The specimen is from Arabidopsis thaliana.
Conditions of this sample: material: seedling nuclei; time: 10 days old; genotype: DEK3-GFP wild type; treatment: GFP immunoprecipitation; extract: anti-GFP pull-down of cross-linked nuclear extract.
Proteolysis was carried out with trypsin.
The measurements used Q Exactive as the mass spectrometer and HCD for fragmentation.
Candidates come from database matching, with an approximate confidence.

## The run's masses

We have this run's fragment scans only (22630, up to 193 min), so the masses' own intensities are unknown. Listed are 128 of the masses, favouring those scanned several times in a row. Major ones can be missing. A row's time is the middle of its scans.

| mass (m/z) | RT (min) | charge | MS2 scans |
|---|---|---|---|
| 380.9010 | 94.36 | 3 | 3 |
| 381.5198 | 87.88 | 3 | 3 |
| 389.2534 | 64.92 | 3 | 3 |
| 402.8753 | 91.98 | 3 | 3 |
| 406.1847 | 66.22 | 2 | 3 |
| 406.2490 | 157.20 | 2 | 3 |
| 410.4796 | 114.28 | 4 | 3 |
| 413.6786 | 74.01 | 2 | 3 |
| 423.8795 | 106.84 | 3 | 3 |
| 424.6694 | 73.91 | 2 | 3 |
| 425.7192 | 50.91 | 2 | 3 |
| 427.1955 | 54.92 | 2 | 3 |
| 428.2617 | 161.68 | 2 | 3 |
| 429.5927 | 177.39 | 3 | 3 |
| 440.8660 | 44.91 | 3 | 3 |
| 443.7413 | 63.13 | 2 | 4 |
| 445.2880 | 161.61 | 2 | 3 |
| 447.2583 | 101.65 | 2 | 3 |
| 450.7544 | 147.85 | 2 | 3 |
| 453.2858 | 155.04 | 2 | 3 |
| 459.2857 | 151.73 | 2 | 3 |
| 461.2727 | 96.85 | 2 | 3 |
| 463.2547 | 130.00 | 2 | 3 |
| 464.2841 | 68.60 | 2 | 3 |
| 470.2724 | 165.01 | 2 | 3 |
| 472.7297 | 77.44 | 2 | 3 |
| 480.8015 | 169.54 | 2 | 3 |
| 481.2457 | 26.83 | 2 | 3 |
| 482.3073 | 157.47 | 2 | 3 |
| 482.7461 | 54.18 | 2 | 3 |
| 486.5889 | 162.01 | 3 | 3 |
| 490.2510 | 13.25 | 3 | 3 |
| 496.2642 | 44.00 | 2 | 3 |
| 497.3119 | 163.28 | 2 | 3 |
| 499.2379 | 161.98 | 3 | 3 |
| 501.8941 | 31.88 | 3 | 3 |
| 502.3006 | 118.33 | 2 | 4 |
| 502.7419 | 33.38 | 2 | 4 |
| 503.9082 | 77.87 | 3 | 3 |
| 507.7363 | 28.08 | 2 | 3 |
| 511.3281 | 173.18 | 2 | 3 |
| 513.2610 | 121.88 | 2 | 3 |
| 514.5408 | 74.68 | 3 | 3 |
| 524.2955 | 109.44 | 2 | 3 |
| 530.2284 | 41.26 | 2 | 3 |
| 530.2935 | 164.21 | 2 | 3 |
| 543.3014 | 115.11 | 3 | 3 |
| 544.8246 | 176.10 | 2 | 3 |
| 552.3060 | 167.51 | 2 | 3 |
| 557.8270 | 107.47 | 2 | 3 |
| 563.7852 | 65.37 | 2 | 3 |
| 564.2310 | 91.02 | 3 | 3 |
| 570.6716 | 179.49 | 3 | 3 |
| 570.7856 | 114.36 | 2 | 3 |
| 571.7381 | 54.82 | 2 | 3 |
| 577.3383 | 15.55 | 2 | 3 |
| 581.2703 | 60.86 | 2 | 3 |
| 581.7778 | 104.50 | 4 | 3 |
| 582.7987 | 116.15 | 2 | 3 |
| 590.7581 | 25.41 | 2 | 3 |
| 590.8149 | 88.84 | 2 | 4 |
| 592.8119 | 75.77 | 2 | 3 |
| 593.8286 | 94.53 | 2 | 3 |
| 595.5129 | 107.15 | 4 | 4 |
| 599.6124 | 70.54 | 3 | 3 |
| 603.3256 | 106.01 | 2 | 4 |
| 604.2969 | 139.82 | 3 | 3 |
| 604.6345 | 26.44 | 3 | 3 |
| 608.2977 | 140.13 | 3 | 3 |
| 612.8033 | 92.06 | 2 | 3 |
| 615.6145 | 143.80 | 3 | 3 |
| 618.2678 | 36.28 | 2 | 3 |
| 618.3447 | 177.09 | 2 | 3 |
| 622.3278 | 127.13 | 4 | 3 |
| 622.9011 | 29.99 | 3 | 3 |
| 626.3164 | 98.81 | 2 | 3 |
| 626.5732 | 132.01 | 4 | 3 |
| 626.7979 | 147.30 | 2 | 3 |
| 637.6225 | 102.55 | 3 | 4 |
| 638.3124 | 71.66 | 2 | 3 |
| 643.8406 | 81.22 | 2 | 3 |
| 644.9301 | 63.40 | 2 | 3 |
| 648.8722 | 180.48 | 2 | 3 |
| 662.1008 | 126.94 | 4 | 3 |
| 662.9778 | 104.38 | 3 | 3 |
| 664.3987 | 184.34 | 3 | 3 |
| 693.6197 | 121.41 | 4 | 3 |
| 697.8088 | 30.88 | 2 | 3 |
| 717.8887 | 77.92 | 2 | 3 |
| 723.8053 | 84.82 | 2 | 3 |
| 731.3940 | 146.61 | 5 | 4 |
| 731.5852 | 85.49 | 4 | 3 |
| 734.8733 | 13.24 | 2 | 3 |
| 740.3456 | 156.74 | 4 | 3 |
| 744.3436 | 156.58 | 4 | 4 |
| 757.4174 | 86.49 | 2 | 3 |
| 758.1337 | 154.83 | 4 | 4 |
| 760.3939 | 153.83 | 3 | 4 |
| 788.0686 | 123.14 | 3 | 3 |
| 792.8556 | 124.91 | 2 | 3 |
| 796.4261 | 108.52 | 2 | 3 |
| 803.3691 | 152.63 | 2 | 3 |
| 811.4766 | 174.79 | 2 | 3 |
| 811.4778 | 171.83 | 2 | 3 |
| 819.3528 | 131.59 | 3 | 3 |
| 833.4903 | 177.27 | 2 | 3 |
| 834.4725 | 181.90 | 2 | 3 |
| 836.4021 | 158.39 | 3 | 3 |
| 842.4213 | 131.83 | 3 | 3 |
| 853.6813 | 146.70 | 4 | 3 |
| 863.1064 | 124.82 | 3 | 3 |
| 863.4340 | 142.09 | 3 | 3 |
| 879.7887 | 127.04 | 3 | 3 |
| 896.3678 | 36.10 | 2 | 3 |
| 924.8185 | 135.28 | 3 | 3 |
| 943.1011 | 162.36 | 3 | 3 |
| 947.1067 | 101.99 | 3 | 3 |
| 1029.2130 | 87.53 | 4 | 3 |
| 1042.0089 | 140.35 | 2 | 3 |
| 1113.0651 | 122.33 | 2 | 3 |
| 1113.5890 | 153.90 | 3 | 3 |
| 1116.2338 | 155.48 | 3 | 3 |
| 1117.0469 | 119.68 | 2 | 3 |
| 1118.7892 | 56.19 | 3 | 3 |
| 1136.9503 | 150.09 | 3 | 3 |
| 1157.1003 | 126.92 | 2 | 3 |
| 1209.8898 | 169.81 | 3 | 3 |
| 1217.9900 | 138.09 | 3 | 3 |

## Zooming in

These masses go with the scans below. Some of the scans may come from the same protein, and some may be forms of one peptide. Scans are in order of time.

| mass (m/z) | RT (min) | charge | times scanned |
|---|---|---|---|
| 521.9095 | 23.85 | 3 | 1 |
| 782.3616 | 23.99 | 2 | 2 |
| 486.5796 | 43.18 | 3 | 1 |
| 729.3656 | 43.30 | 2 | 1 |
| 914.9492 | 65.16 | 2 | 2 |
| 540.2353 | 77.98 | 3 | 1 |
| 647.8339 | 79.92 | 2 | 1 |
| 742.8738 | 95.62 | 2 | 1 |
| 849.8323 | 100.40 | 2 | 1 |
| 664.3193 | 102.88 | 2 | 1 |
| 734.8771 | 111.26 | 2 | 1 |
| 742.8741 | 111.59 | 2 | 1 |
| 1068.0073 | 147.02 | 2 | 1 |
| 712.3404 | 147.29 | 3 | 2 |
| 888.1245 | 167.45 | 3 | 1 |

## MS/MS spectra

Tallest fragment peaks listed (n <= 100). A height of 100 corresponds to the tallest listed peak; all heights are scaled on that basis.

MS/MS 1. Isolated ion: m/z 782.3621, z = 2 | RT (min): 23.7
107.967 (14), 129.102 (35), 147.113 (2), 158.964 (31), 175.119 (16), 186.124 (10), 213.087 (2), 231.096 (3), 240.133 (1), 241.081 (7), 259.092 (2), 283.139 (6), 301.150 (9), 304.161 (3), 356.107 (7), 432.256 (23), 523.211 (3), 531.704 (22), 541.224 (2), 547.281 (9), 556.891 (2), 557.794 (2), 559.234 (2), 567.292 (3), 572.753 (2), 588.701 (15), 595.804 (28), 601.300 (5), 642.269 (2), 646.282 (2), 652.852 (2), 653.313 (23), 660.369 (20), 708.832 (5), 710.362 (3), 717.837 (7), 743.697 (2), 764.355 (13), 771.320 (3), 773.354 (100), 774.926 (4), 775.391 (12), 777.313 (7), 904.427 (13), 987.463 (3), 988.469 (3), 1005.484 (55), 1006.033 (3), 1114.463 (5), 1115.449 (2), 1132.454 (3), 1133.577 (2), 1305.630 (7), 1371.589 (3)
Peaks accounted for: y1 = 175.119, y2 = 304.161, y3 = 432.256, y4 = 547.281, y5 = 660.369, y6 = 775.391, y7 = 904.427, y8 = 1005.484, y9 = 1133.577, y9++ = 567.292, y10++ = 595.804, y11 = 1305.630, y11++ = 653.313, y12++ = 717.837, b2 = 259.092, b5 = 559.234, b10 = 1132.454, y8-H2O = 987.463, y8-NH3 = 988.469, y12-H2O++ = 708.832, b2-H2O = 241.081, b3-H2O = 356.107, b5-H2O = 541.224, b6-H2O = 642.269, b7-H2O = 771.320, b10-H2O = 1114.463, b10-NH3 = 1115.449, b12-H2O = 1371.589, a2 = 231.096, p-H2O++ = 773.354, internal-GK = 186.124, internal-DGK = 301.150
Candidates, best first:
#1 EEDGKTEDIDKER - 99%
From: Sister chromatid cohesion protein PDS5 homolog A (PDS5A, B6EUB3)

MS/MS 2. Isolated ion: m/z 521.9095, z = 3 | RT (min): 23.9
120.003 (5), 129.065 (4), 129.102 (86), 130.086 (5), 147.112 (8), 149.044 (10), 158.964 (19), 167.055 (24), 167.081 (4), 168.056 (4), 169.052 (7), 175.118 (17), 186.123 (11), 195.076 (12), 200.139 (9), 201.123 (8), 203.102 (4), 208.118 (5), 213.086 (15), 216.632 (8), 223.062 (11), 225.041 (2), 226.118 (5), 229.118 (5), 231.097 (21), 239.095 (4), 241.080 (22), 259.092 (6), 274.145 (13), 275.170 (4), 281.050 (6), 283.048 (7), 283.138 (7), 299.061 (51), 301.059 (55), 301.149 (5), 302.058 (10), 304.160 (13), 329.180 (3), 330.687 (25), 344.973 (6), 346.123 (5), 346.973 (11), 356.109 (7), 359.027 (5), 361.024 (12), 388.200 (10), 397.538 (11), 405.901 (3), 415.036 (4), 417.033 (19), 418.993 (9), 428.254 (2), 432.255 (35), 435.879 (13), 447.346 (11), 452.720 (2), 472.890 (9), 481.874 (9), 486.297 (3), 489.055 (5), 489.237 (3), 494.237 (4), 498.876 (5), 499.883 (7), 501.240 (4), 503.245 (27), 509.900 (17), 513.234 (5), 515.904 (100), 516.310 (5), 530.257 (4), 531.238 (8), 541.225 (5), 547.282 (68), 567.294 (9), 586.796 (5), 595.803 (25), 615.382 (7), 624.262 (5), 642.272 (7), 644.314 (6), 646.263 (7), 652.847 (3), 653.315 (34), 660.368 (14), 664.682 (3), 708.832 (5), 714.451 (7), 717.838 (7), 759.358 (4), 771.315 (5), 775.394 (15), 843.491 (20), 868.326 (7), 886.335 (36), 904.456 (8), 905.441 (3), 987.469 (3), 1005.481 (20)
Same neutral mass as scan 1, at another charge and at about the same time. Shared peaks include that scan's y4, y5, y6, y8, y9++, y10++, y11++ and y12++.
Peaks accounted for: y1 = 175.118, y2 = 304.160, y3 = 432.255, y3++ = 216.632, y4 = 547.282, y4++ = 274.145, y5 = 660.368, y5++ = 330.687, y6 = 775.394, y6++ = 388.200, y7++ = 452.720, y8 = 1005.481, y8++ = 503.245, y9++ = 567.294, y10++ = 595.803, y10+++ = 397.538, y11++ = 653.315, y11+++ = 435.879, y12++ = 717.838, b2 = 259.092, y3-NH3++ = 208.118, y4-NH3 = 530.257, y8-H2O = 987.469, y8-H2O++ = 494.237, y10-H2O++ = 586.796, y11-H2O++ = 644.314, y12-H2O++ = 708.832, b2-H2O = 241.080, b3-H2O = 356.109, b5-H2O = 541.225, b6-H2O = 642.272, b7-H2O = 771.315, b8-H2O = 886.335, a2 = 231.097, a3 = 346.123, p-H2O+++ = 515.904, internal-GK = 186.123, internal-DI-CO = 201.123, internal-DI = 229.118, internal-DGK = 301.149
Candidates, best first:
#1 EEDGKTEDIDKER - 99%
From: Sister chromatid cohesion protein PDS5 homolog A (PDS5A, B6EUB3)

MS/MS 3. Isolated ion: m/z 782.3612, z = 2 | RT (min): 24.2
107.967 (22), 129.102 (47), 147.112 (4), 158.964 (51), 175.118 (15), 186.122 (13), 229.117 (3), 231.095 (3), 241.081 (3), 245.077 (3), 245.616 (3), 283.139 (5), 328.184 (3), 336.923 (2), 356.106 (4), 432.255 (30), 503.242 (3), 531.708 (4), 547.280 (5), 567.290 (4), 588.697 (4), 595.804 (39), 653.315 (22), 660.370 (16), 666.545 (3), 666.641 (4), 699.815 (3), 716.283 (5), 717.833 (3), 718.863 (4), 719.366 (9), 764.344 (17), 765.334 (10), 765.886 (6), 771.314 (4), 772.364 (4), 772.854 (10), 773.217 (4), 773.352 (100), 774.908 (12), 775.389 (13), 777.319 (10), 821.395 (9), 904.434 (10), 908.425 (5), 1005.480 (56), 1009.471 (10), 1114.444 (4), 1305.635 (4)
Same neutral mass as scan 2, in a different charge state and at about the same time. Recurring here: that scan's y5, y6, y8, y8++, y9++, y10++, y11++ and y12++.
Peaks accounted for: y1 = 175.118, y3 = 432.255, y4 = 547.280, y5 = 660.370, y6 = 775.389, y7 = 904.434, y8 = 1005.480, y8++ = 503.242, y9++ = 567.290, y10++ = 595.804, y11 = 1305.635, y11++ = 653.315, y12++ = 717.833, b2-H2O = 241.081, b3-H2O = 356.106, b7-H2O = 771.314, b10-H2O = 1114.444, a2 = 231.095, p-H2O++ = 773.352, internal-GK = 186.122, internal-DI = 229.117, internal-ED = 245.077
Candidates, best first:
#1 EEDGKTEDIDKER - 99%
From: Sister chromatid cohesion protein PDS5 homolog A (PDS5A, B6EUB3)

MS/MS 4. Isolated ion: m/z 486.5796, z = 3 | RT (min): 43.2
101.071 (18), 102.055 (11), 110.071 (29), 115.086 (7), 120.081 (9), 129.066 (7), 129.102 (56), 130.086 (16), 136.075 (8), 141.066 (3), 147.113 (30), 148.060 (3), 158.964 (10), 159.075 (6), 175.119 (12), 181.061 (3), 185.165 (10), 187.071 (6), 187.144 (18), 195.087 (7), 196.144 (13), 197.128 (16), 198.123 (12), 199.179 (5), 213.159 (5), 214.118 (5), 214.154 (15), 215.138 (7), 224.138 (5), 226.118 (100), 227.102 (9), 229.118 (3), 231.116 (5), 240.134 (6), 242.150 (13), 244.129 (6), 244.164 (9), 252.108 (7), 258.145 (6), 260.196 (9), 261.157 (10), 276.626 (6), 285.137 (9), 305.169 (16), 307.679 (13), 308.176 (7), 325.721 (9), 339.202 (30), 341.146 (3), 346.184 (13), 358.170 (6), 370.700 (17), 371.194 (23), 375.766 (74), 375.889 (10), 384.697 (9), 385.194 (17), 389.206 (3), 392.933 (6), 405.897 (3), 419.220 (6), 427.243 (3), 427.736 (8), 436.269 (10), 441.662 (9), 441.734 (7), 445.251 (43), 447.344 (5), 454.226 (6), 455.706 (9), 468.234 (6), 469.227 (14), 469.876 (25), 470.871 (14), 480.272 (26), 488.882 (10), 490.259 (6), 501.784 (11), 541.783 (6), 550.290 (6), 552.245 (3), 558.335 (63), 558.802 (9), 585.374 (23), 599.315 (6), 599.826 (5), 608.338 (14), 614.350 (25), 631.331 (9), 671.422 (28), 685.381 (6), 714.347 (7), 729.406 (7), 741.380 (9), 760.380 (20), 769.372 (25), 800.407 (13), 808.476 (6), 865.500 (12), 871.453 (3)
Peaks accounted for: y1 = 147.113, y5 = 614.350, y5++ = 307.679, y6 = 685.381, y7 = 800.407, y8 = 871.453, b3 = 358.170, y1-H2O = 129.102, y1-NH3 = 130.086, y2-NH3 = 258.145, y10-H2O++ = 541.783, b3-NH3 = 341.146, a1 = 101.071, Imm-E = 102.055
Candidates, best first:
#1 QTQQTADAPEIQK - 90%
From: Sister chromatid cohesion protein PDS5 homolog A (PDS5A, B6EUB3)

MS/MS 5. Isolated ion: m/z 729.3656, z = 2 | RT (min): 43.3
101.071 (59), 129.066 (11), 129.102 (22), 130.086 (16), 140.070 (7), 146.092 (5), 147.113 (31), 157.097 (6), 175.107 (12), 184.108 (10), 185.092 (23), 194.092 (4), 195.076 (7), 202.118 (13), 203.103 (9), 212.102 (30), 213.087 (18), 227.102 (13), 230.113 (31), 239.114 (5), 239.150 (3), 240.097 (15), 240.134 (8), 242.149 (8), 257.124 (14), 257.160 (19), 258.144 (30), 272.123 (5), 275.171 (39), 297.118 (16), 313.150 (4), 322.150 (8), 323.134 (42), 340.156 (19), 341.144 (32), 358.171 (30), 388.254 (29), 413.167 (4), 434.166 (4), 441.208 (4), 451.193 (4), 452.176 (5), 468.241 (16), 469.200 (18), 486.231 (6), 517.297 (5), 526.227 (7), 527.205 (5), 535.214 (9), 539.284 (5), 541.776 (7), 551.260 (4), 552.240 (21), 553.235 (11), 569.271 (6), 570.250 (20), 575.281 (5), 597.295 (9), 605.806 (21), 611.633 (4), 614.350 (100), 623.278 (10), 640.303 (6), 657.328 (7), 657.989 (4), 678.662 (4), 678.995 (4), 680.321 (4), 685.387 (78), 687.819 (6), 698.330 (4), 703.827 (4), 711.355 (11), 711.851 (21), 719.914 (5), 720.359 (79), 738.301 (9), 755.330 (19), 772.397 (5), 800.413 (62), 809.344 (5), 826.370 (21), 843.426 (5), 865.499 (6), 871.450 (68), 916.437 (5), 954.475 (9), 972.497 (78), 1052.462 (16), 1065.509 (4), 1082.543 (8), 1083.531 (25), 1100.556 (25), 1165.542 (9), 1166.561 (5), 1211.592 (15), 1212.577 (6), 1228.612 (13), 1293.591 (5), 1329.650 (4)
The same neutral mass as scan 4, in a different charge state and at about the same time. Shared peaks include scan 4's b3, y1, y5, y6, y7 and y8.
Peaks accounted for: y1 = 147.113, y2 = 275.171, y3 = 388.254, y4 = 517.297, y5 = 614.350, y6 = 685.387, y7 = 800.413, y8 = 871.450, y9 = 972.497, y10 = 1100.556, y11 = 1228.612, y12 = 1329.650, b2 = 230.113, b3 = 358.171, b4 = 486.231, y1-H2O = 129.102, y1-NH3 = 130.086, y2-H2O = 257.160, y2-NH3 = 258.144, y10-H2O = 1082.543, y10-NH3 = 1083.531, y10-H2O++ = 541.776, y11-NH3 = 1211.592, y11-H2O++ = 605.806, b2-H2O = 212.102, b2-NH3 = 213.087, b3-NH3 = 341.144, b4-NH3 = 469.200, b5-H2O = 569.271, b5-NH3 = 570.250, b6-H2O = 640.303, b7-H2O = 755.330, b8-H2O = 826.370, b10-H2O = 1052.462, b11-H2O = 1165.542, a1 = 101.071, a2 = 202.118, p-H2O++ = 720.359, internal-PE = 227.102, internal-IQ = 242.149, internal-QQ = 257.124, internal-DAPE = 413.167, internal-PEIQ = 468.241
Candidates, best first:
#1 QTQQTADAPEIQK - 99%
From: Sister chromatid cohesion protein PDS5 homolog A (PDS5A, B6EUB3)

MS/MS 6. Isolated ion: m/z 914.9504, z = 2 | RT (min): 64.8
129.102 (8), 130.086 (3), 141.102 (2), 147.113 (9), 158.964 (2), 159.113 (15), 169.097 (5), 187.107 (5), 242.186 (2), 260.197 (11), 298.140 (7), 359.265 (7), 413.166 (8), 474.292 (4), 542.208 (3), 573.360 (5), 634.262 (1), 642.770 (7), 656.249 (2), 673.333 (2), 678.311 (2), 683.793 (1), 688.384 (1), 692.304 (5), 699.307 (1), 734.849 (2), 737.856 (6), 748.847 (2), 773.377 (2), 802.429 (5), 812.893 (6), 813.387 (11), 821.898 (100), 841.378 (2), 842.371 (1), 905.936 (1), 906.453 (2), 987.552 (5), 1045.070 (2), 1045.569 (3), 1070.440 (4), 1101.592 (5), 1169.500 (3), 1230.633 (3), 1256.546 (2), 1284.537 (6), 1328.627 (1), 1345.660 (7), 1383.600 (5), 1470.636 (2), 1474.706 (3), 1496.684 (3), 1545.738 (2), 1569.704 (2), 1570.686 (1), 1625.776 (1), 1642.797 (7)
Peaks accounted for: y1 = 147.113, y2 = 260.197, y3 = 359.265, y4 = 474.292, y5 = 573.360, y6 = 688.384, y7 = 802.429, y9 = 987.552, y10 = 1101.592, y11 = 1230.633, y12 = 1345.660, y12++ = 673.333, y13 = 1474.706, y13++ = 737.856, y14 = 1545.738, y14++ = 773.377, y15 = 1642.797, y15++ = 821.898, b2 = 187.107, b12 = 1256.546, b13++ = 678.311, b14 = 1470.636, b15 = 1569.704, y1-H2O = 129.102, y1-NH3 = 130.086, y2-H2O = 242.186, y12-NH3 = 1328.627, y15-NH3 = 1625.776, y15-H2O++ = 812.893, y15-NH3++ = 813.387, b2-H2O = 169.097, a2 = 159.113, p-H2O++ = 905.936, internal-PAE = 298.140, internal-PAED = 413.166, internal-PAEDE = 542.208, internal-PAEDEN = 656.249
Candidates, best first:
#1 SVPAEDENGKNDVDVLK - 99%
From: Sister chromatid cohesion protein PDS5 homolog A (PDS5A, B6EUB3)

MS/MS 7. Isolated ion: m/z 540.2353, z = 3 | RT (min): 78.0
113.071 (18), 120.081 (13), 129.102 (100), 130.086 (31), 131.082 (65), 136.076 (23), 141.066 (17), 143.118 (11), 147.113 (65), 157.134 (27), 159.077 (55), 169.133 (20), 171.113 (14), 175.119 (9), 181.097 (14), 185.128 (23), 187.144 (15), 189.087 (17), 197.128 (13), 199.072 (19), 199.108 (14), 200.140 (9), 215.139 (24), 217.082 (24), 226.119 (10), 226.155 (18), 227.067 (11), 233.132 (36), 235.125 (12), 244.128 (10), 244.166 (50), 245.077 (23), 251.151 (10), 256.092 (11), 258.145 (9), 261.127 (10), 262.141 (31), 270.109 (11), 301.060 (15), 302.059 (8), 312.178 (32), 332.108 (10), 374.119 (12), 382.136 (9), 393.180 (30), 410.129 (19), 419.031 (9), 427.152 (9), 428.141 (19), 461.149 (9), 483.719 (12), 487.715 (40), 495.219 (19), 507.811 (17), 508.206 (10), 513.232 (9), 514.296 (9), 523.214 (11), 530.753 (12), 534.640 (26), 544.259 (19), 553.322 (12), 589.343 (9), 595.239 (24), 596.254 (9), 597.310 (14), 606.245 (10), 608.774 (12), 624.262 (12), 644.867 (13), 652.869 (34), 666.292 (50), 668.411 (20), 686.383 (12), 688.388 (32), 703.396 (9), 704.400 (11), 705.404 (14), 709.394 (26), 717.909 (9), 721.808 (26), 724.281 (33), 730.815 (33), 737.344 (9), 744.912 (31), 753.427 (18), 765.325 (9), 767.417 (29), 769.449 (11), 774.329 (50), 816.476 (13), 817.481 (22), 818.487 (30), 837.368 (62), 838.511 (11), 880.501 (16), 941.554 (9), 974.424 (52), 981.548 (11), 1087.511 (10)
Peaks accounted for: y1 = 147.113, y2 = 262.141, y3 = 393.180, y4 = 508.206, y5 = 595.239, y6 = 724.281, y7 = 837.368, y8 = 974.424, y8++ = 487.715, y9 = 1087.511, y9++ = 544.259, y10++ = 608.774, y11++ = 666.292, y12++ = 730.815, y13++ = 774.329, b2 = 159.077, y1-H2O = 129.102, y1-NH3 = 130.086, y2-H2O = 244.128, y12-H2O++ = 721.808, y13-H2O++ = 765.325, b2-H2O = 141.066, b3-H2O = 270.109, a2 = 131.082, internal-SED = 332.108, internal-EDE = 374.119, internal-SEDE = 461.149, internal-DELH = 495.219
Candidates, best first:
#1 ASEDELHLESDMDK - 99%
From: Sister chromatid cohesion protein PDS5 homolog A (PDS5A, B6EUB3)

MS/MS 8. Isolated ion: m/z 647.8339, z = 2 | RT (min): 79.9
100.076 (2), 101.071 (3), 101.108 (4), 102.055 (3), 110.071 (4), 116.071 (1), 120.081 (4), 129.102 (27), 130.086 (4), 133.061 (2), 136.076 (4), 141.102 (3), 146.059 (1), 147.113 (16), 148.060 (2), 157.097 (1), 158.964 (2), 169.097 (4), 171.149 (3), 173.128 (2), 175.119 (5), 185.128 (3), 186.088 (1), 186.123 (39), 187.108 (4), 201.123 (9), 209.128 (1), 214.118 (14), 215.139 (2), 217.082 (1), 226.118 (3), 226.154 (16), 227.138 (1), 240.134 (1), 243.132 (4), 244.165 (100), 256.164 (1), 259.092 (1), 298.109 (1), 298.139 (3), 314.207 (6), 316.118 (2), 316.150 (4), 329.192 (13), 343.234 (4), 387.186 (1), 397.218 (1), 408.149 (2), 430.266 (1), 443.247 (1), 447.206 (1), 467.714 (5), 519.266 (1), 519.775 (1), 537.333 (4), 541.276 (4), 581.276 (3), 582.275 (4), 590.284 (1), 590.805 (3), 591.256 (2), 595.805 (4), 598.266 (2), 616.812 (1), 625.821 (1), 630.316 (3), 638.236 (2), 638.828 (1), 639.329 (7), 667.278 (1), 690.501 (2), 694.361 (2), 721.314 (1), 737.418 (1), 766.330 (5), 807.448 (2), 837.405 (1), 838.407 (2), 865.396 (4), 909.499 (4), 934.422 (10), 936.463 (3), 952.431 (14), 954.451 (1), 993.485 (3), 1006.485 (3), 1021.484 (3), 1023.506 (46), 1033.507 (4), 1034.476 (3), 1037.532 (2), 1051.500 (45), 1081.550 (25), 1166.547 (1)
Peaks accounted for: y1 = 147.113, y2 = 244.165, y3 = 343.234, y4 = 430.266, y11 = 1081.550, y11++ = 541.276, y12++ = 590.805, b2 = 214.118, b4 = 408.149, b8 = 766.330, b9 = 865.396, b10 = 952.431, b11 = 1051.500, y1-H2O = 129.102, y1-NH3 = 130.086, y2-H2O = 226.154, y2-NH3 = 227.138, b10-H2O = 934.422, b11-H2O = 1033.507, b11-NH3 = 1034.476, a2 = 186.123, a9 = 837.405, a11 = 1023.506, p-H2O++ = 638.828, p-NH3++ = 639.329, internal-VG = 157.097, internal-SV-H2O = 169.097, internal-SV = 187.108, Imm-K = 101.108
Candidates, best first:
#1 NVGDATSVVSVPK with a sodium ion in place of a proton (+21.982 Da); the site is not settled - 90%
From: Sister chromatid cohesion protein PDS5 homolog A (PDS5A, B6EUB3)

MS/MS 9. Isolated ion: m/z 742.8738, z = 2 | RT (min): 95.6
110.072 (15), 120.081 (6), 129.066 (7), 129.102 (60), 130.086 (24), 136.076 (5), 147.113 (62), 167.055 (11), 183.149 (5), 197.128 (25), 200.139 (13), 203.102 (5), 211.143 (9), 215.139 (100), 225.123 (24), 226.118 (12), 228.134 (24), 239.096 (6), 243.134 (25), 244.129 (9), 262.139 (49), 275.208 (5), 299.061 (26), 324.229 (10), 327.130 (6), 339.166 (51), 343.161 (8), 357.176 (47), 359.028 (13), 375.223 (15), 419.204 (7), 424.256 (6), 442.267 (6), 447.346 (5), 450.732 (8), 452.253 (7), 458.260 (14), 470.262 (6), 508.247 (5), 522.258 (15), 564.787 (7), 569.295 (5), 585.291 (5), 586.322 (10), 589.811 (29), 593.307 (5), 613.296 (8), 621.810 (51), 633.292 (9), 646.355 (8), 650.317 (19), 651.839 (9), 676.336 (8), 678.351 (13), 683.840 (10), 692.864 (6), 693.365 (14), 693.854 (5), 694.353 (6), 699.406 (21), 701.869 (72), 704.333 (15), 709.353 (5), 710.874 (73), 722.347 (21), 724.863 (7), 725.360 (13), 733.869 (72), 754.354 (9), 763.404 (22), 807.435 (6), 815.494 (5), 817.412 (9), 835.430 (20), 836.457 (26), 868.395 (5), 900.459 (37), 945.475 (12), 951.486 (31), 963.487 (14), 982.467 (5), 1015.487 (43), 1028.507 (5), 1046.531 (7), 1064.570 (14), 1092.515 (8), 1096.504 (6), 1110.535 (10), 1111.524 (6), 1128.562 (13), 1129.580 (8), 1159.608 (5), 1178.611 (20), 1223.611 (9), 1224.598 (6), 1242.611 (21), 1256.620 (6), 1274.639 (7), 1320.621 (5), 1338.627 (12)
Peaks accounted for: y1 = 147.113, y2 = 262.139, y3 = 375.223, y4 = 522.258, y5 = 650.317, y6 = 763.404, y7 = 900.459, y7++ = 450.732, y8 = 1015.487, y8++ = 508.247, y9 = 1128.562, y9++ = 564.787, y10 = 1242.611, y10++ = 621.810, y11++ = 678.351, b2 = 243.134, b3 = 357.176, b4 = 470.262, b5 = 585.291, b6 = 722.347, b7 = 835.430, b8 = 963.487, b10 = 1223.611, b11 = 1338.627, y1-H2O = 129.102, y1-NH3 = 130.086, y2-H2O = 244.129, y4-CH4SO = 458.260, y5-CH4SO = 586.322, y5-NH3 = 633.292, y6-CH4SO = 699.406, y7-CH4SO = 836.457, y8-CH4SO = 951.486, y9-CH4SO = 1064.570, y10-CH4SO = 1178.611, y10-H2O = 1224.598, y10-CH4SO++ = 589.811, y10-NH3++ = 613.296, y11-CH4SO++ = 646.355, b2-H2O = 225.123, b3-H2O = 339.166, b4-H2O = 452.253, b6-H2O = 704.333, b7-H2O = 817.412, b8-H2O = 945.475, b9-CH4SO = 1046.531, b9-H2O = 1092.515, b10-CH4SO = 1159.608, b11-CH4SO = 1274.639, b11-H2O = 1320.621, a2 = 215.139, a4 = 442.267, a6 = 694.353, a7 = 807.435, p-CH4SO++ = 710.874, p-H2O++ = 733.869, internal-IN-CO = 200.139, internal-IN = 228.134, internal-NLD = 343.161, Imm-H = 110.072
Candidates, best first:
#1 EINLDHLQM(ox)LDK - 99%
From: Sister chromatid cohesion protein PDS5 homolog A (PDS5A, B6EUB3)

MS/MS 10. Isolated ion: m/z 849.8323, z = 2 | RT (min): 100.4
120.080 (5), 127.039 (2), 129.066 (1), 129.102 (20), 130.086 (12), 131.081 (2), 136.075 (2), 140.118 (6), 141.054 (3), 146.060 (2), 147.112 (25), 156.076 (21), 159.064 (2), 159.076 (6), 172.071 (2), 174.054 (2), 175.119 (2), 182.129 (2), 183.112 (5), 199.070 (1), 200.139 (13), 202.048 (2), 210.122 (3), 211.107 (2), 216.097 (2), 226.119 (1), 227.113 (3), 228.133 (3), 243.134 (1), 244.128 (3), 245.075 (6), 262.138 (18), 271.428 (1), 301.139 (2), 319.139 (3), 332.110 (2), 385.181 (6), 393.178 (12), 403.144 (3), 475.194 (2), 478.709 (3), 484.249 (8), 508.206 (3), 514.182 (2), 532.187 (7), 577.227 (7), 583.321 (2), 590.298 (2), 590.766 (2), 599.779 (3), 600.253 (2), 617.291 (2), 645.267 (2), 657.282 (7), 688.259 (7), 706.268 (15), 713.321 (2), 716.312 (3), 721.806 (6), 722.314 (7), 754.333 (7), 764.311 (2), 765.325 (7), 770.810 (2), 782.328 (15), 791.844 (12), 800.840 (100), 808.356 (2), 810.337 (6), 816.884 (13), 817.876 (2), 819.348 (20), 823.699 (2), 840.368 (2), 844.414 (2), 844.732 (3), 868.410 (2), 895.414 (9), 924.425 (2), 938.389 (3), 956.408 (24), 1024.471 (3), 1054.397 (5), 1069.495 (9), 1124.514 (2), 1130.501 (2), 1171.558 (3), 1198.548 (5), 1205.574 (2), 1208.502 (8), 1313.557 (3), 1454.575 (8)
Compared with scan 7, the neutral mass is about 79.97 Da heavier. The peaks in common include that scan's b2, y1, y2, y3 and y4. Moved by the same mass, divided by the ion's charge: that scan's y8 to 1054.397, y11++ to 706.268.
Peaks accounted for: y1 = 147.112, y2 = 262.138, y3 = 393.178, y4 = 508.206, y8 = 1054.397, y11++ = 706.268, b2 = 159.076, b4 = 403.144, b5 = 532.187, b6 = 645.267, b7 = 782.328, b8 = 895.414, y1-H2O = 129.102, y1-NH3 = 130.086, y2-H2O = 244.128, y5-H3PO4 = 577.227, y7-H3PO4 = 819.348, y8-H3PO4 = 956.408, y8-H3PO4++ = 478.709, y9-H3PO4 = 1069.495, y10-H3PO4 = 1198.548, y10-H3PO4++ = 599.779, y11-H3PO4 = 1313.557, y11-H3PO4++ = 657.282, y12-H3PO4++ = 721.806, y13-H3PO4++ = 765.325, b5-H2O = 514.182, b7-H2O = 764.311, b11-H3PO4 = 1208.502, b13-H3PO4 = 1454.575, a2 = 131.081, a7 = 754.333, p-H3PO4++ = 800.840, internal-EL = 243.134, internal-ED = 245.075, internal-SED = 332.110, y12-H3PO4++ M+1 = 722.314
Candidates, best first:
#1 ASEDELHLES(ph)DMDK - 99%
From: Sister chromatid cohesion protein PDS5 homolog A (PDS5A, B6EUB3)

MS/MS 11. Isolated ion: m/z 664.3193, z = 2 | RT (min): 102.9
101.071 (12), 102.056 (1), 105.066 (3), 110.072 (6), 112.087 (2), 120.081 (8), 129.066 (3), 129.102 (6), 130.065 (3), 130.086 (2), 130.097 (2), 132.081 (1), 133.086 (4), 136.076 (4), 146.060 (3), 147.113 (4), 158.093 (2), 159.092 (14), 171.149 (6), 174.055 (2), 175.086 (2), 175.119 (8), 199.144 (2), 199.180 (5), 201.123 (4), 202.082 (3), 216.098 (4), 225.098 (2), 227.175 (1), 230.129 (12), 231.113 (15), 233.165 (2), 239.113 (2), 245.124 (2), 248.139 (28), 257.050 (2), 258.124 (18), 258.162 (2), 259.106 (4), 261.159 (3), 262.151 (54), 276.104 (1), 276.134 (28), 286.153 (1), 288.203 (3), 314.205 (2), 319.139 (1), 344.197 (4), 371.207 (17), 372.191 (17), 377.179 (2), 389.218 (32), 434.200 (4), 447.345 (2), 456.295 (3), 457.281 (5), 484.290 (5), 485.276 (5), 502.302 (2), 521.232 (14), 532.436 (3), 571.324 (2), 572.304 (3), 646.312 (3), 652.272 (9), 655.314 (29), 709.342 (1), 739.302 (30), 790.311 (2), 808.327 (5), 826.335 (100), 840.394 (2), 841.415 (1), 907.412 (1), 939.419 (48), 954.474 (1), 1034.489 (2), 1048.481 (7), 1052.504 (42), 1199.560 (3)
Peaks accounted for: y1 = 175.119, y2 = 262.151, y3 = 377.179, y4 = 434.200, y5 = 521.232, y6 = 652.272, y7 = 739.302, y8 = 826.335, y9 = 939.419, y10 = 1052.504, b2 = 276.134, b3 = 389.218, b4 = 502.302, y1-NH3 = 158.093, y2-NH3 = 245.124, y8-H2O = 808.327, y10-H2O = 1034.489, b2-H2O = 258.124, b2-NH3 = 259.106, b3-H2O = 371.207, b3-NH3 = 372.191, b4-H2O = 484.290, b4-NH3 = 485.276, b5-H2O = 571.324, b5-NH3 = 572.304, b10-H2O = 1048.481, a1 = 101.071, a2 = 248.139, p-H2O++ = 655.314, internal-LI-CO = 199.180, internal-IS = 201.123, internal-LI = 227.175, internal-FL-CO = 233.165, internal-FL = 261.159, internal-LIS = 314.205, Imm-R-NH3 = 112.087, Imm-F = 120.081
Candidates, best first:
#1 QFLISSMSGDSR - 99%
From: Sister chromatid cohesion protein PDS5 homolog A (PDS5A, B6EUB3)

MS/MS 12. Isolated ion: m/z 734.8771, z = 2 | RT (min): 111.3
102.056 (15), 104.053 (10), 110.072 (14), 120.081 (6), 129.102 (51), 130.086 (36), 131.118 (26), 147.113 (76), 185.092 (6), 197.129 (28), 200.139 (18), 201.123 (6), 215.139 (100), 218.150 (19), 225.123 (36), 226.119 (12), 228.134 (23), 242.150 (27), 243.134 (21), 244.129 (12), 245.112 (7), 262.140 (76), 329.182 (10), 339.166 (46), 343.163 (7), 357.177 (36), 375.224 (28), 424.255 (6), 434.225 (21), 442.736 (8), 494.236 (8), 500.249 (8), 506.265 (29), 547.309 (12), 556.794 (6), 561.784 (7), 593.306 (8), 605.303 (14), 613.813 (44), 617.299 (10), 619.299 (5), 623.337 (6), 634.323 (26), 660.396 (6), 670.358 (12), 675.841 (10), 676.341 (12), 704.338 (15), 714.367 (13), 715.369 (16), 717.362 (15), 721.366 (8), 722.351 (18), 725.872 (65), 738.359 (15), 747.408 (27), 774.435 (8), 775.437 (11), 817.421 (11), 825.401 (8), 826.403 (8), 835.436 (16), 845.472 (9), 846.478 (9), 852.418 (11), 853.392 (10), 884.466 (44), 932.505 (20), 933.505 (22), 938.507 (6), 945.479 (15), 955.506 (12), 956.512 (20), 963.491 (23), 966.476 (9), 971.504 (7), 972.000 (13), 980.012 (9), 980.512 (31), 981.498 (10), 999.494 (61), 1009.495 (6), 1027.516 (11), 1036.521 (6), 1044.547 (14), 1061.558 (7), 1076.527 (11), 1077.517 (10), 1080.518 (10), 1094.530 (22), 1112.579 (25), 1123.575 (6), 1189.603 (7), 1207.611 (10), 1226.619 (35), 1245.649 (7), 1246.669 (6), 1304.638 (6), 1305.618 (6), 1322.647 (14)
Compared with scan 9, the neutral mass is about 15.99 Da lighter. Recurring here: that scan's b2, b3, b6, b7, b8, y1, y2 and y3. Moved by the same mass: scan 9's b10 to 1207.611, b11 to 1322.647, y4 to 506.265, y5 to 634.323, y6 to 747.408.
Peaks accounted for: y1 = 147.113, y2 = 262.140, y3 = 375.224, y4 = 506.265, y5 = 634.323, y6 = 747.408, y7 = 884.466, y7++ = 442.736, y8 = 999.494, y8++ = 500.249, y9 = 1112.579, y9++ = 556.794, y10 = 1226.619, y10++ = 613.813, y11++ = 670.358, b2 = 243.134, b3 = 357.177, b6 = 722.351, b7 = 835.436, b8 = 963.491, b9 = 1094.530, b10 = 1207.611, b11 = 1322.647, y1-H2O = 129.102, y1-NH3 = 130.086, y2-H2O = 244.129, y2-NH3 = 245.112, y5-NH3 = 617.299, y7-NH3++ = 434.225, y10-NH3++ = 605.303, b2-H2O = 225.123, b3-H2O = 339.166, b6-H2O = 704.338, b7-H2O = 817.421, b8-H2O = 945.479, b9-H2O = 1076.527, b10-H2O = 1189.603, b11-H2O = 1304.638, b11-NH3 = 1305.618, a1 = 102.056, a2 = 215.139, a3 = 329.182, p-H2O++ = 725.872, internal-IN-CO = 200.139, internal-IN = 228.134, internal-LQ = 242.150, internal-NLD = 343.163, internal-DHLQ = 494.236, Imm-M = 104.053, Imm-H = 110.072
Candidates, best first:
#1 EINLDHLQMLDK - 99%
From: Sister chromatid cohesion protein PDS5 homolog A (PDS5A, B6EUB3)

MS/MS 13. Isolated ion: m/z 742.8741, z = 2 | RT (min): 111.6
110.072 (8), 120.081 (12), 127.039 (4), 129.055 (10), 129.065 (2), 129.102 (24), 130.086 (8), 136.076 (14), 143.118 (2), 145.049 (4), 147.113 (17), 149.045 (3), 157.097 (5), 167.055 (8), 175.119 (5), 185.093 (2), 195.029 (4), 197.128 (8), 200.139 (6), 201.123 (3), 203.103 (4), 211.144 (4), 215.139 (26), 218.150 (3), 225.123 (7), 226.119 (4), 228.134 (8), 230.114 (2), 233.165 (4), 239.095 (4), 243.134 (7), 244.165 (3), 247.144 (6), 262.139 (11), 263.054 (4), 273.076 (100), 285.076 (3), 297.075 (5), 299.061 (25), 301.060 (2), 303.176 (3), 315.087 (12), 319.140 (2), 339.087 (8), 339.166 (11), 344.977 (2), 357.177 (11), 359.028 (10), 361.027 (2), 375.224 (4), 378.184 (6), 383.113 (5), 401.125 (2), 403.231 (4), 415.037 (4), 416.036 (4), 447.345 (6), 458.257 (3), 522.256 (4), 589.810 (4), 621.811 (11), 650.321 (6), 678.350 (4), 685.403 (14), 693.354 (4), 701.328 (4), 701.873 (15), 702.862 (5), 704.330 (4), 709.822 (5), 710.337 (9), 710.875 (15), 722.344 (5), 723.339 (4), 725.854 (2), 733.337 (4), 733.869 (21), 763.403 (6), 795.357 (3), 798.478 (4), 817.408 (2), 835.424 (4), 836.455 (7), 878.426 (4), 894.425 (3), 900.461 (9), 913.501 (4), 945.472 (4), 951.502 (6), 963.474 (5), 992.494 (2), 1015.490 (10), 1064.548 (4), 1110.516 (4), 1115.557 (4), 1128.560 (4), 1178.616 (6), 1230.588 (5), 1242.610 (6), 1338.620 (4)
Same precursor as scan 9, but 16 min later. Shared peaks include that scan's y5, y6, y7, y8, y9, y10, y10++ and y11++.
Peaks accounted for: y1 = 147.113, y2 = 262.139, y3 = 375.224, y4 = 522.256, y5 = 650.321, y6 = 763.403, y7 = 900.461, y8 = 1015.490, y9 = 1128.560, y10 = 1242.610, y10++ = 621.811, y11++ = 678.350, b2 = 243.134, b3 = 357.177, b6 = 722.344, b7 = 835.424, b8 = 963.474, b9 = 1110.516, b11 = 1338.620, y1-H2O = 129.102, y1-NH3 = 130.086, y4-CH4SO = 458.257, y7-CH4SO = 836.455, y10-CH4SO = 1178.616, y10-CH4SO++ = 589.810, b2-H2O = 225.123, b3-H2O = 339.166, b6-H2O = 704.330, b7-H2O = 817.408, b8-H2O = 945.472, a2 = 215.139, p-CH4SO++ = 710.875, p-H2O++ = 733.869, Imm-H = 110.072
Candidates, best first:
#1 EINLDHLQM(ox)LDK - 99%
From: Sister chromatid cohesion protein PDS5 homolog A (PDS5A, B6EUB3)

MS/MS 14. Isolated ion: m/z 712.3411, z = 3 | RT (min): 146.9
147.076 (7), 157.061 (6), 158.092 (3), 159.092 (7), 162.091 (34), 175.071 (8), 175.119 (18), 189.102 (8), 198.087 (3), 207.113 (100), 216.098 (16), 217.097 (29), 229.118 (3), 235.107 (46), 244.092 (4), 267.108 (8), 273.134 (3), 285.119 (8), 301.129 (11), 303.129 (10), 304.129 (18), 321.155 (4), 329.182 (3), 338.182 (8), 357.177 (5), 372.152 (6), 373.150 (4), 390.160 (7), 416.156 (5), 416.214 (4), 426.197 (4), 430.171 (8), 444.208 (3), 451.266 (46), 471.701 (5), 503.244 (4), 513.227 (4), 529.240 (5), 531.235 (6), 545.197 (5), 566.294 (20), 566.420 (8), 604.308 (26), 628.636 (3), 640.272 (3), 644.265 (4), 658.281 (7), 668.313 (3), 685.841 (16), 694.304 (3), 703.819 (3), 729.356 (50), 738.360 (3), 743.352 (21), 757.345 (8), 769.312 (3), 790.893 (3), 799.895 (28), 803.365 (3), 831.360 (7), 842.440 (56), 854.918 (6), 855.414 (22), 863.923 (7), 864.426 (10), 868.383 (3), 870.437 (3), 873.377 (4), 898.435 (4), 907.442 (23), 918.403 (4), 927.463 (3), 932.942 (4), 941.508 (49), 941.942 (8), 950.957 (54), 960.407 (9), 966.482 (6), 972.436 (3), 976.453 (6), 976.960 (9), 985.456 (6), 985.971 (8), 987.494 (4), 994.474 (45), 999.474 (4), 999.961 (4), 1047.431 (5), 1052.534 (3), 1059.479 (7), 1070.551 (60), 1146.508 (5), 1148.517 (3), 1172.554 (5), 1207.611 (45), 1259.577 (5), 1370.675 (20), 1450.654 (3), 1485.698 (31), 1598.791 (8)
Peaks accounted for: y1 = 175.119, y2 = 338.182, y3 = 451.266, y4 = 566.294, y5 = 729.356, y6 = 842.440, y7 = 941.508, y8 = 1070.551, y9 = 1207.611, y9++ = 604.308, y10 = 1370.675, y10++ = 685.841, y11 = 1485.698, y11++ = 743.352, y12 = 1598.791, y12++ = 799.895, y13++ = 863.923, y14++ = 907.442, y15++ = 950.957, y16++ = 994.474, b2 = 235.107, y1-NH3 = 158.092, y2-NH3 = 321.155, y8-H2O = 1052.534, y12-H2O++ = 790.893, y13-H2O++ = 854.918, y13-NH3++ = 855.414, y14-H2O++ = 898.435, b2-H2O = 217.097, b3-H2O = 304.129, b16-NH3++ = 972.436, a2 = 207.113, internal-SS-CO = 147.076, internal-SS-H2O = 157.061, internal-SS = 175.071, internal-SQ-H2O = 198.087, internal-SQ = 216.098, internal-ID = 229.118, internal-HE = 267.108, internal-YH-CO = 273.134, internal-SSQ-H2O = 285.119, internal-YH = 301.129, internal-SSQ = 303.129, internal-SQI = 329.182, internal-QID = 357.177, internal-SSSQ = 390.160, internal-DYH = 416.156, internal-SSQI = 416.214, internal-YHE = 430.171, internal-SQID = 444.208, internal-IDYH = 529.240, internal-DYHE = 545.197, y13++ M+1 = 864.426
Candidates, best first:
#1 FSSSQIDYHEVIYDLYR - 99%
From: Sister chromatid cohesion protein PDS5 homolog A (PDS5A, B6EUB3)

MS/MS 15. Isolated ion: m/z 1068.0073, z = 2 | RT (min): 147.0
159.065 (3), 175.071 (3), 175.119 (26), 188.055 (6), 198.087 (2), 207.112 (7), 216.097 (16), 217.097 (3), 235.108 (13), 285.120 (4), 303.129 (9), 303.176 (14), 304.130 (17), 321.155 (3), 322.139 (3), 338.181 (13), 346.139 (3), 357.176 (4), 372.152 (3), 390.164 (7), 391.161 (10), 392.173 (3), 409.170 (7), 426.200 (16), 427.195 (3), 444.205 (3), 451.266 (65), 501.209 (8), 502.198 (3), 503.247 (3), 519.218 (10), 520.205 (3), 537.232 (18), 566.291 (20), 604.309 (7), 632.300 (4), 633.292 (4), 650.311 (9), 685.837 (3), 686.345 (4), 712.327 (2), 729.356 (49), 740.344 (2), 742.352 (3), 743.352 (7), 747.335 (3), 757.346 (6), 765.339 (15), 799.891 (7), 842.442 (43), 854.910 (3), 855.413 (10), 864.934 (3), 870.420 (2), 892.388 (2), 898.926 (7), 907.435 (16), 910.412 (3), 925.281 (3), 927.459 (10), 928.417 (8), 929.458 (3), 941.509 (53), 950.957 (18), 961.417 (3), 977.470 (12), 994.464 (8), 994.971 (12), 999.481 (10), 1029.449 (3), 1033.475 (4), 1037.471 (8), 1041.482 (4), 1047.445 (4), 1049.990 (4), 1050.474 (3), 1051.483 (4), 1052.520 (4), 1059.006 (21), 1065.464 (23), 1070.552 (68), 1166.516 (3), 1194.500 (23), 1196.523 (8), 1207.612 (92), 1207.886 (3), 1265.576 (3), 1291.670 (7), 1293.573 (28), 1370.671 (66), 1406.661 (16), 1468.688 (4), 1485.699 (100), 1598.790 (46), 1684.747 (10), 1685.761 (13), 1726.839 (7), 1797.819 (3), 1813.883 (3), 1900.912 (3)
The same neutral mass as scan 14, at another charge and at about the same time. Shared peaks include scan 14's y10++, y11, y11++, y12, y12++, y14++, y15++ and y16++.
Peaks accounted for: y1 = 175.119, y2 = 338.181, y3 = 451.266, y4 = 566.291, y5 = 729.356, y6 = 842.442, y7 = 941.509, y8 = 1070.552, y9 = 1207.612, y9++ = 604.309, y10 = 1370.671, y10++ = 685.837, y11 = 1485.699, y11++ = 743.352, y12 = 1598.790, y12++ = 799.891, y13 = 1726.839, y14 = 1813.883, y14++ = 907.435, y15 = 1900.912, y15++ = 950.957, y16++ = 994.464, b2 = 235.108, b3 = 322.139, b4 = 409.170, b5 = 537.232, b6 = 650.311, b7 = 765.339, b9 = 1065.464, b10 = 1194.500, b11 = 1293.573, b12 = 1406.661, b14 = 1684.747, b15 = 1797.819, y2-NH3 = 321.155, y5-NH3 = 712.327, y11-NH3 = 1468.688, y13-H2O++ = 854.910, y13-NH3++ = 855.413, y14-NH3++ = 898.926, b2-H2O = 217.097, b3-H2O = 304.130, b4-H2O = 391.161, b5-H2O = 519.218, b5-NH3 = 520.205, b6-H2O = 632.300, b6-NH3 = 633.292, b7-H2O = 747.335, b9-H2O = 1047.445, a2 = 207.112, a9 = 1037.471, a10 = 1166.516, a11 = 1265.576, p-H2O++ = 1059.006, internal-SS = 175.071, internal-SQ-H2O = 198.087, internal-SQ = 216.097, internal-SSQ-H2O = 285.120, internal-SSQ = 303.129, internal-QID = 357.176, internal-SSSQ = 390.164, internal-SQID = 444.205, y10++ M+1 = 686.345, y16++ M+1 = 994.971, b14 M+1 = 1685.761
Candidates, best first:
#1 FSSSQIDYHEVIYDLYR - 99%
From: Sister chromatid cohesion protein PDS5 homolog A (PDS5A, B6EUB3)

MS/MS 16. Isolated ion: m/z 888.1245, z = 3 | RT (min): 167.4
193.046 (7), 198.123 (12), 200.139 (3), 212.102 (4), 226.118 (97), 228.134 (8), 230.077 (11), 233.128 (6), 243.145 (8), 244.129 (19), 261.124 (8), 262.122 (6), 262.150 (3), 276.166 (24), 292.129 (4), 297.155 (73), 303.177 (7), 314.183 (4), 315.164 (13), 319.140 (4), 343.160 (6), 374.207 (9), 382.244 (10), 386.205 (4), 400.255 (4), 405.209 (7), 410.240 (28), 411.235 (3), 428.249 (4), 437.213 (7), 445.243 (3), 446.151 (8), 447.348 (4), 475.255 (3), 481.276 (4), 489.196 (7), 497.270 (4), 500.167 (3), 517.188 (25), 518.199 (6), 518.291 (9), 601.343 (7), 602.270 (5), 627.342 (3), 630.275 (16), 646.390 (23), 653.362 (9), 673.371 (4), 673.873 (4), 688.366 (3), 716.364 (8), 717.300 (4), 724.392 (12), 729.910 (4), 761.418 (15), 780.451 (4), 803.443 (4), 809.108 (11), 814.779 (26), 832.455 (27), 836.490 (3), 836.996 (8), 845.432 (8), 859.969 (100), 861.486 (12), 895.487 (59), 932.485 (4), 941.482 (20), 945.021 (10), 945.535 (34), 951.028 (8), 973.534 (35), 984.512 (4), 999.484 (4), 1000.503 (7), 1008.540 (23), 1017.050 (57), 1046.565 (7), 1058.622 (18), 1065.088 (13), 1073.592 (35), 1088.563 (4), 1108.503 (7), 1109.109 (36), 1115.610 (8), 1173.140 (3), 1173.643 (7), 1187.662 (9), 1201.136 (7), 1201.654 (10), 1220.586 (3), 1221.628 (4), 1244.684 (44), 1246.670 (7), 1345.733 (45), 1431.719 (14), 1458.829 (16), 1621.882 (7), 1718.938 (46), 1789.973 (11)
Peaks accounted for: y2 = 276.166, y3 = 405.209, y4 = 518.291, y5 = 646.390, y6 = 761.418, y7 = 832.455, y8 = 945.535, y9 = 1058.622, y10 = 1187.662, y11 = 1244.684, y12 = 1345.733, y12++ = 673.371, y13 = 1458.829, y13++ = 729.910, y14 = 1621.882, y15 = 1718.938, y15++ = 859.969, y16 = 1789.973, y16++ = 895.487, y17++ = 945.021, y18++ = 973.534, y19++ = 1017.050, y20++ = 1073.592, y21++ = 1109.109, y22++ = 1173.140, y23+++ = 814.779, b4 = 446.151, b5 = 517.188, b6 = 630.275, b7 = 717.300, y19-NH3++ = 1008.540, y20-NH3++ = 1065.088, b5-NH3 = 500.167, a2 = 193.046, a5 = 489.196, internal-PQ-CO = 198.123, internal-PQ = 226.118, internal-GVA = 228.134, internal-PY-CO = 233.128, internal-DK = 244.129, internal-PY = 261.124, internal-APQ = 297.155, internal-ADK = 315.164, internal-PYL = 374.207, internal-PQAL = 410.240, internal-LADK = 428.249, internal-APYL = 445.243, internal-PYLT = 475.255, internal-PQALS = 497.270, y12++ M+1 = 673.873, y22++ M+1 = 1173.643
Candidates, best first:
#1 C[+45.9877]APQALSGVAPYLTGELLADKLETR - 90%
From: Sister chromatid cohesion protein PDS5 homolog A (PDS5A, B6EUB3)

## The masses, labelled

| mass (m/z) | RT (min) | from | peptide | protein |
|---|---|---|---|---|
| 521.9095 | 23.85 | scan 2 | EEDGKTEDIDKER | PDS5A |
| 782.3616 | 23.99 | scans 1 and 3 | EEDGKTEDIDKER | PDS5A |
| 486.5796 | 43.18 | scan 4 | QTQQTADAPEIQK | PDS5A |
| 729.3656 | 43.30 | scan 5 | QTQQTADAPEIQK | PDS5A |
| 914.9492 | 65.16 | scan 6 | SVPAEDENGKNDVDVLK | PDS5A |
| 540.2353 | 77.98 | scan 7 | ASEDELHLESDMDK | PDS5A |
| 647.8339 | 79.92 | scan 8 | NVGDATSVVSVPK + a sodium ion in place of a proton (+21.982 Da) (site open) | PDS5A |
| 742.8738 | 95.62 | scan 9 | EINLDHLQM(ox)LDK | PDS5A |
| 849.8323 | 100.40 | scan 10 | ASEDELHLES(ph)DMDK | PDS5A |
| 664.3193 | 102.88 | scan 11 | QFLISSMSGDSR | PDS5A |
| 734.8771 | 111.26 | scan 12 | EINLDHLQMLDK | PDS5A |
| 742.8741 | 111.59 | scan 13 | EINLDHLQM(ox)LDK | PDS5A |
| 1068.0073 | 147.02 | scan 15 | FSSSQIDYHEVIYDLYR | PDS5A |
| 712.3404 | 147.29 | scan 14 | FSSSQIDYHEVIYDLYR | PDS5A |
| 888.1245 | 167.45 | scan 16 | C[+45.9877]APQALSGVAPYLTGELLADKLETR | PDS5A |

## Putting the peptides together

- Scans 1, 2, 3, 4, 5, 6, 7, 8, 9, 10, 11, 12, 13, 14, 15 and 16: 9 peptides of Sister chromatid cohesion protein PDS5 homolog A (PDS5A, B6EUB3). These scans cover residues 229-282, 508-520, 1009-1021, 1170-1186, 1190-1201, 1229-1241 and 1265-1278 of its 1605 residues.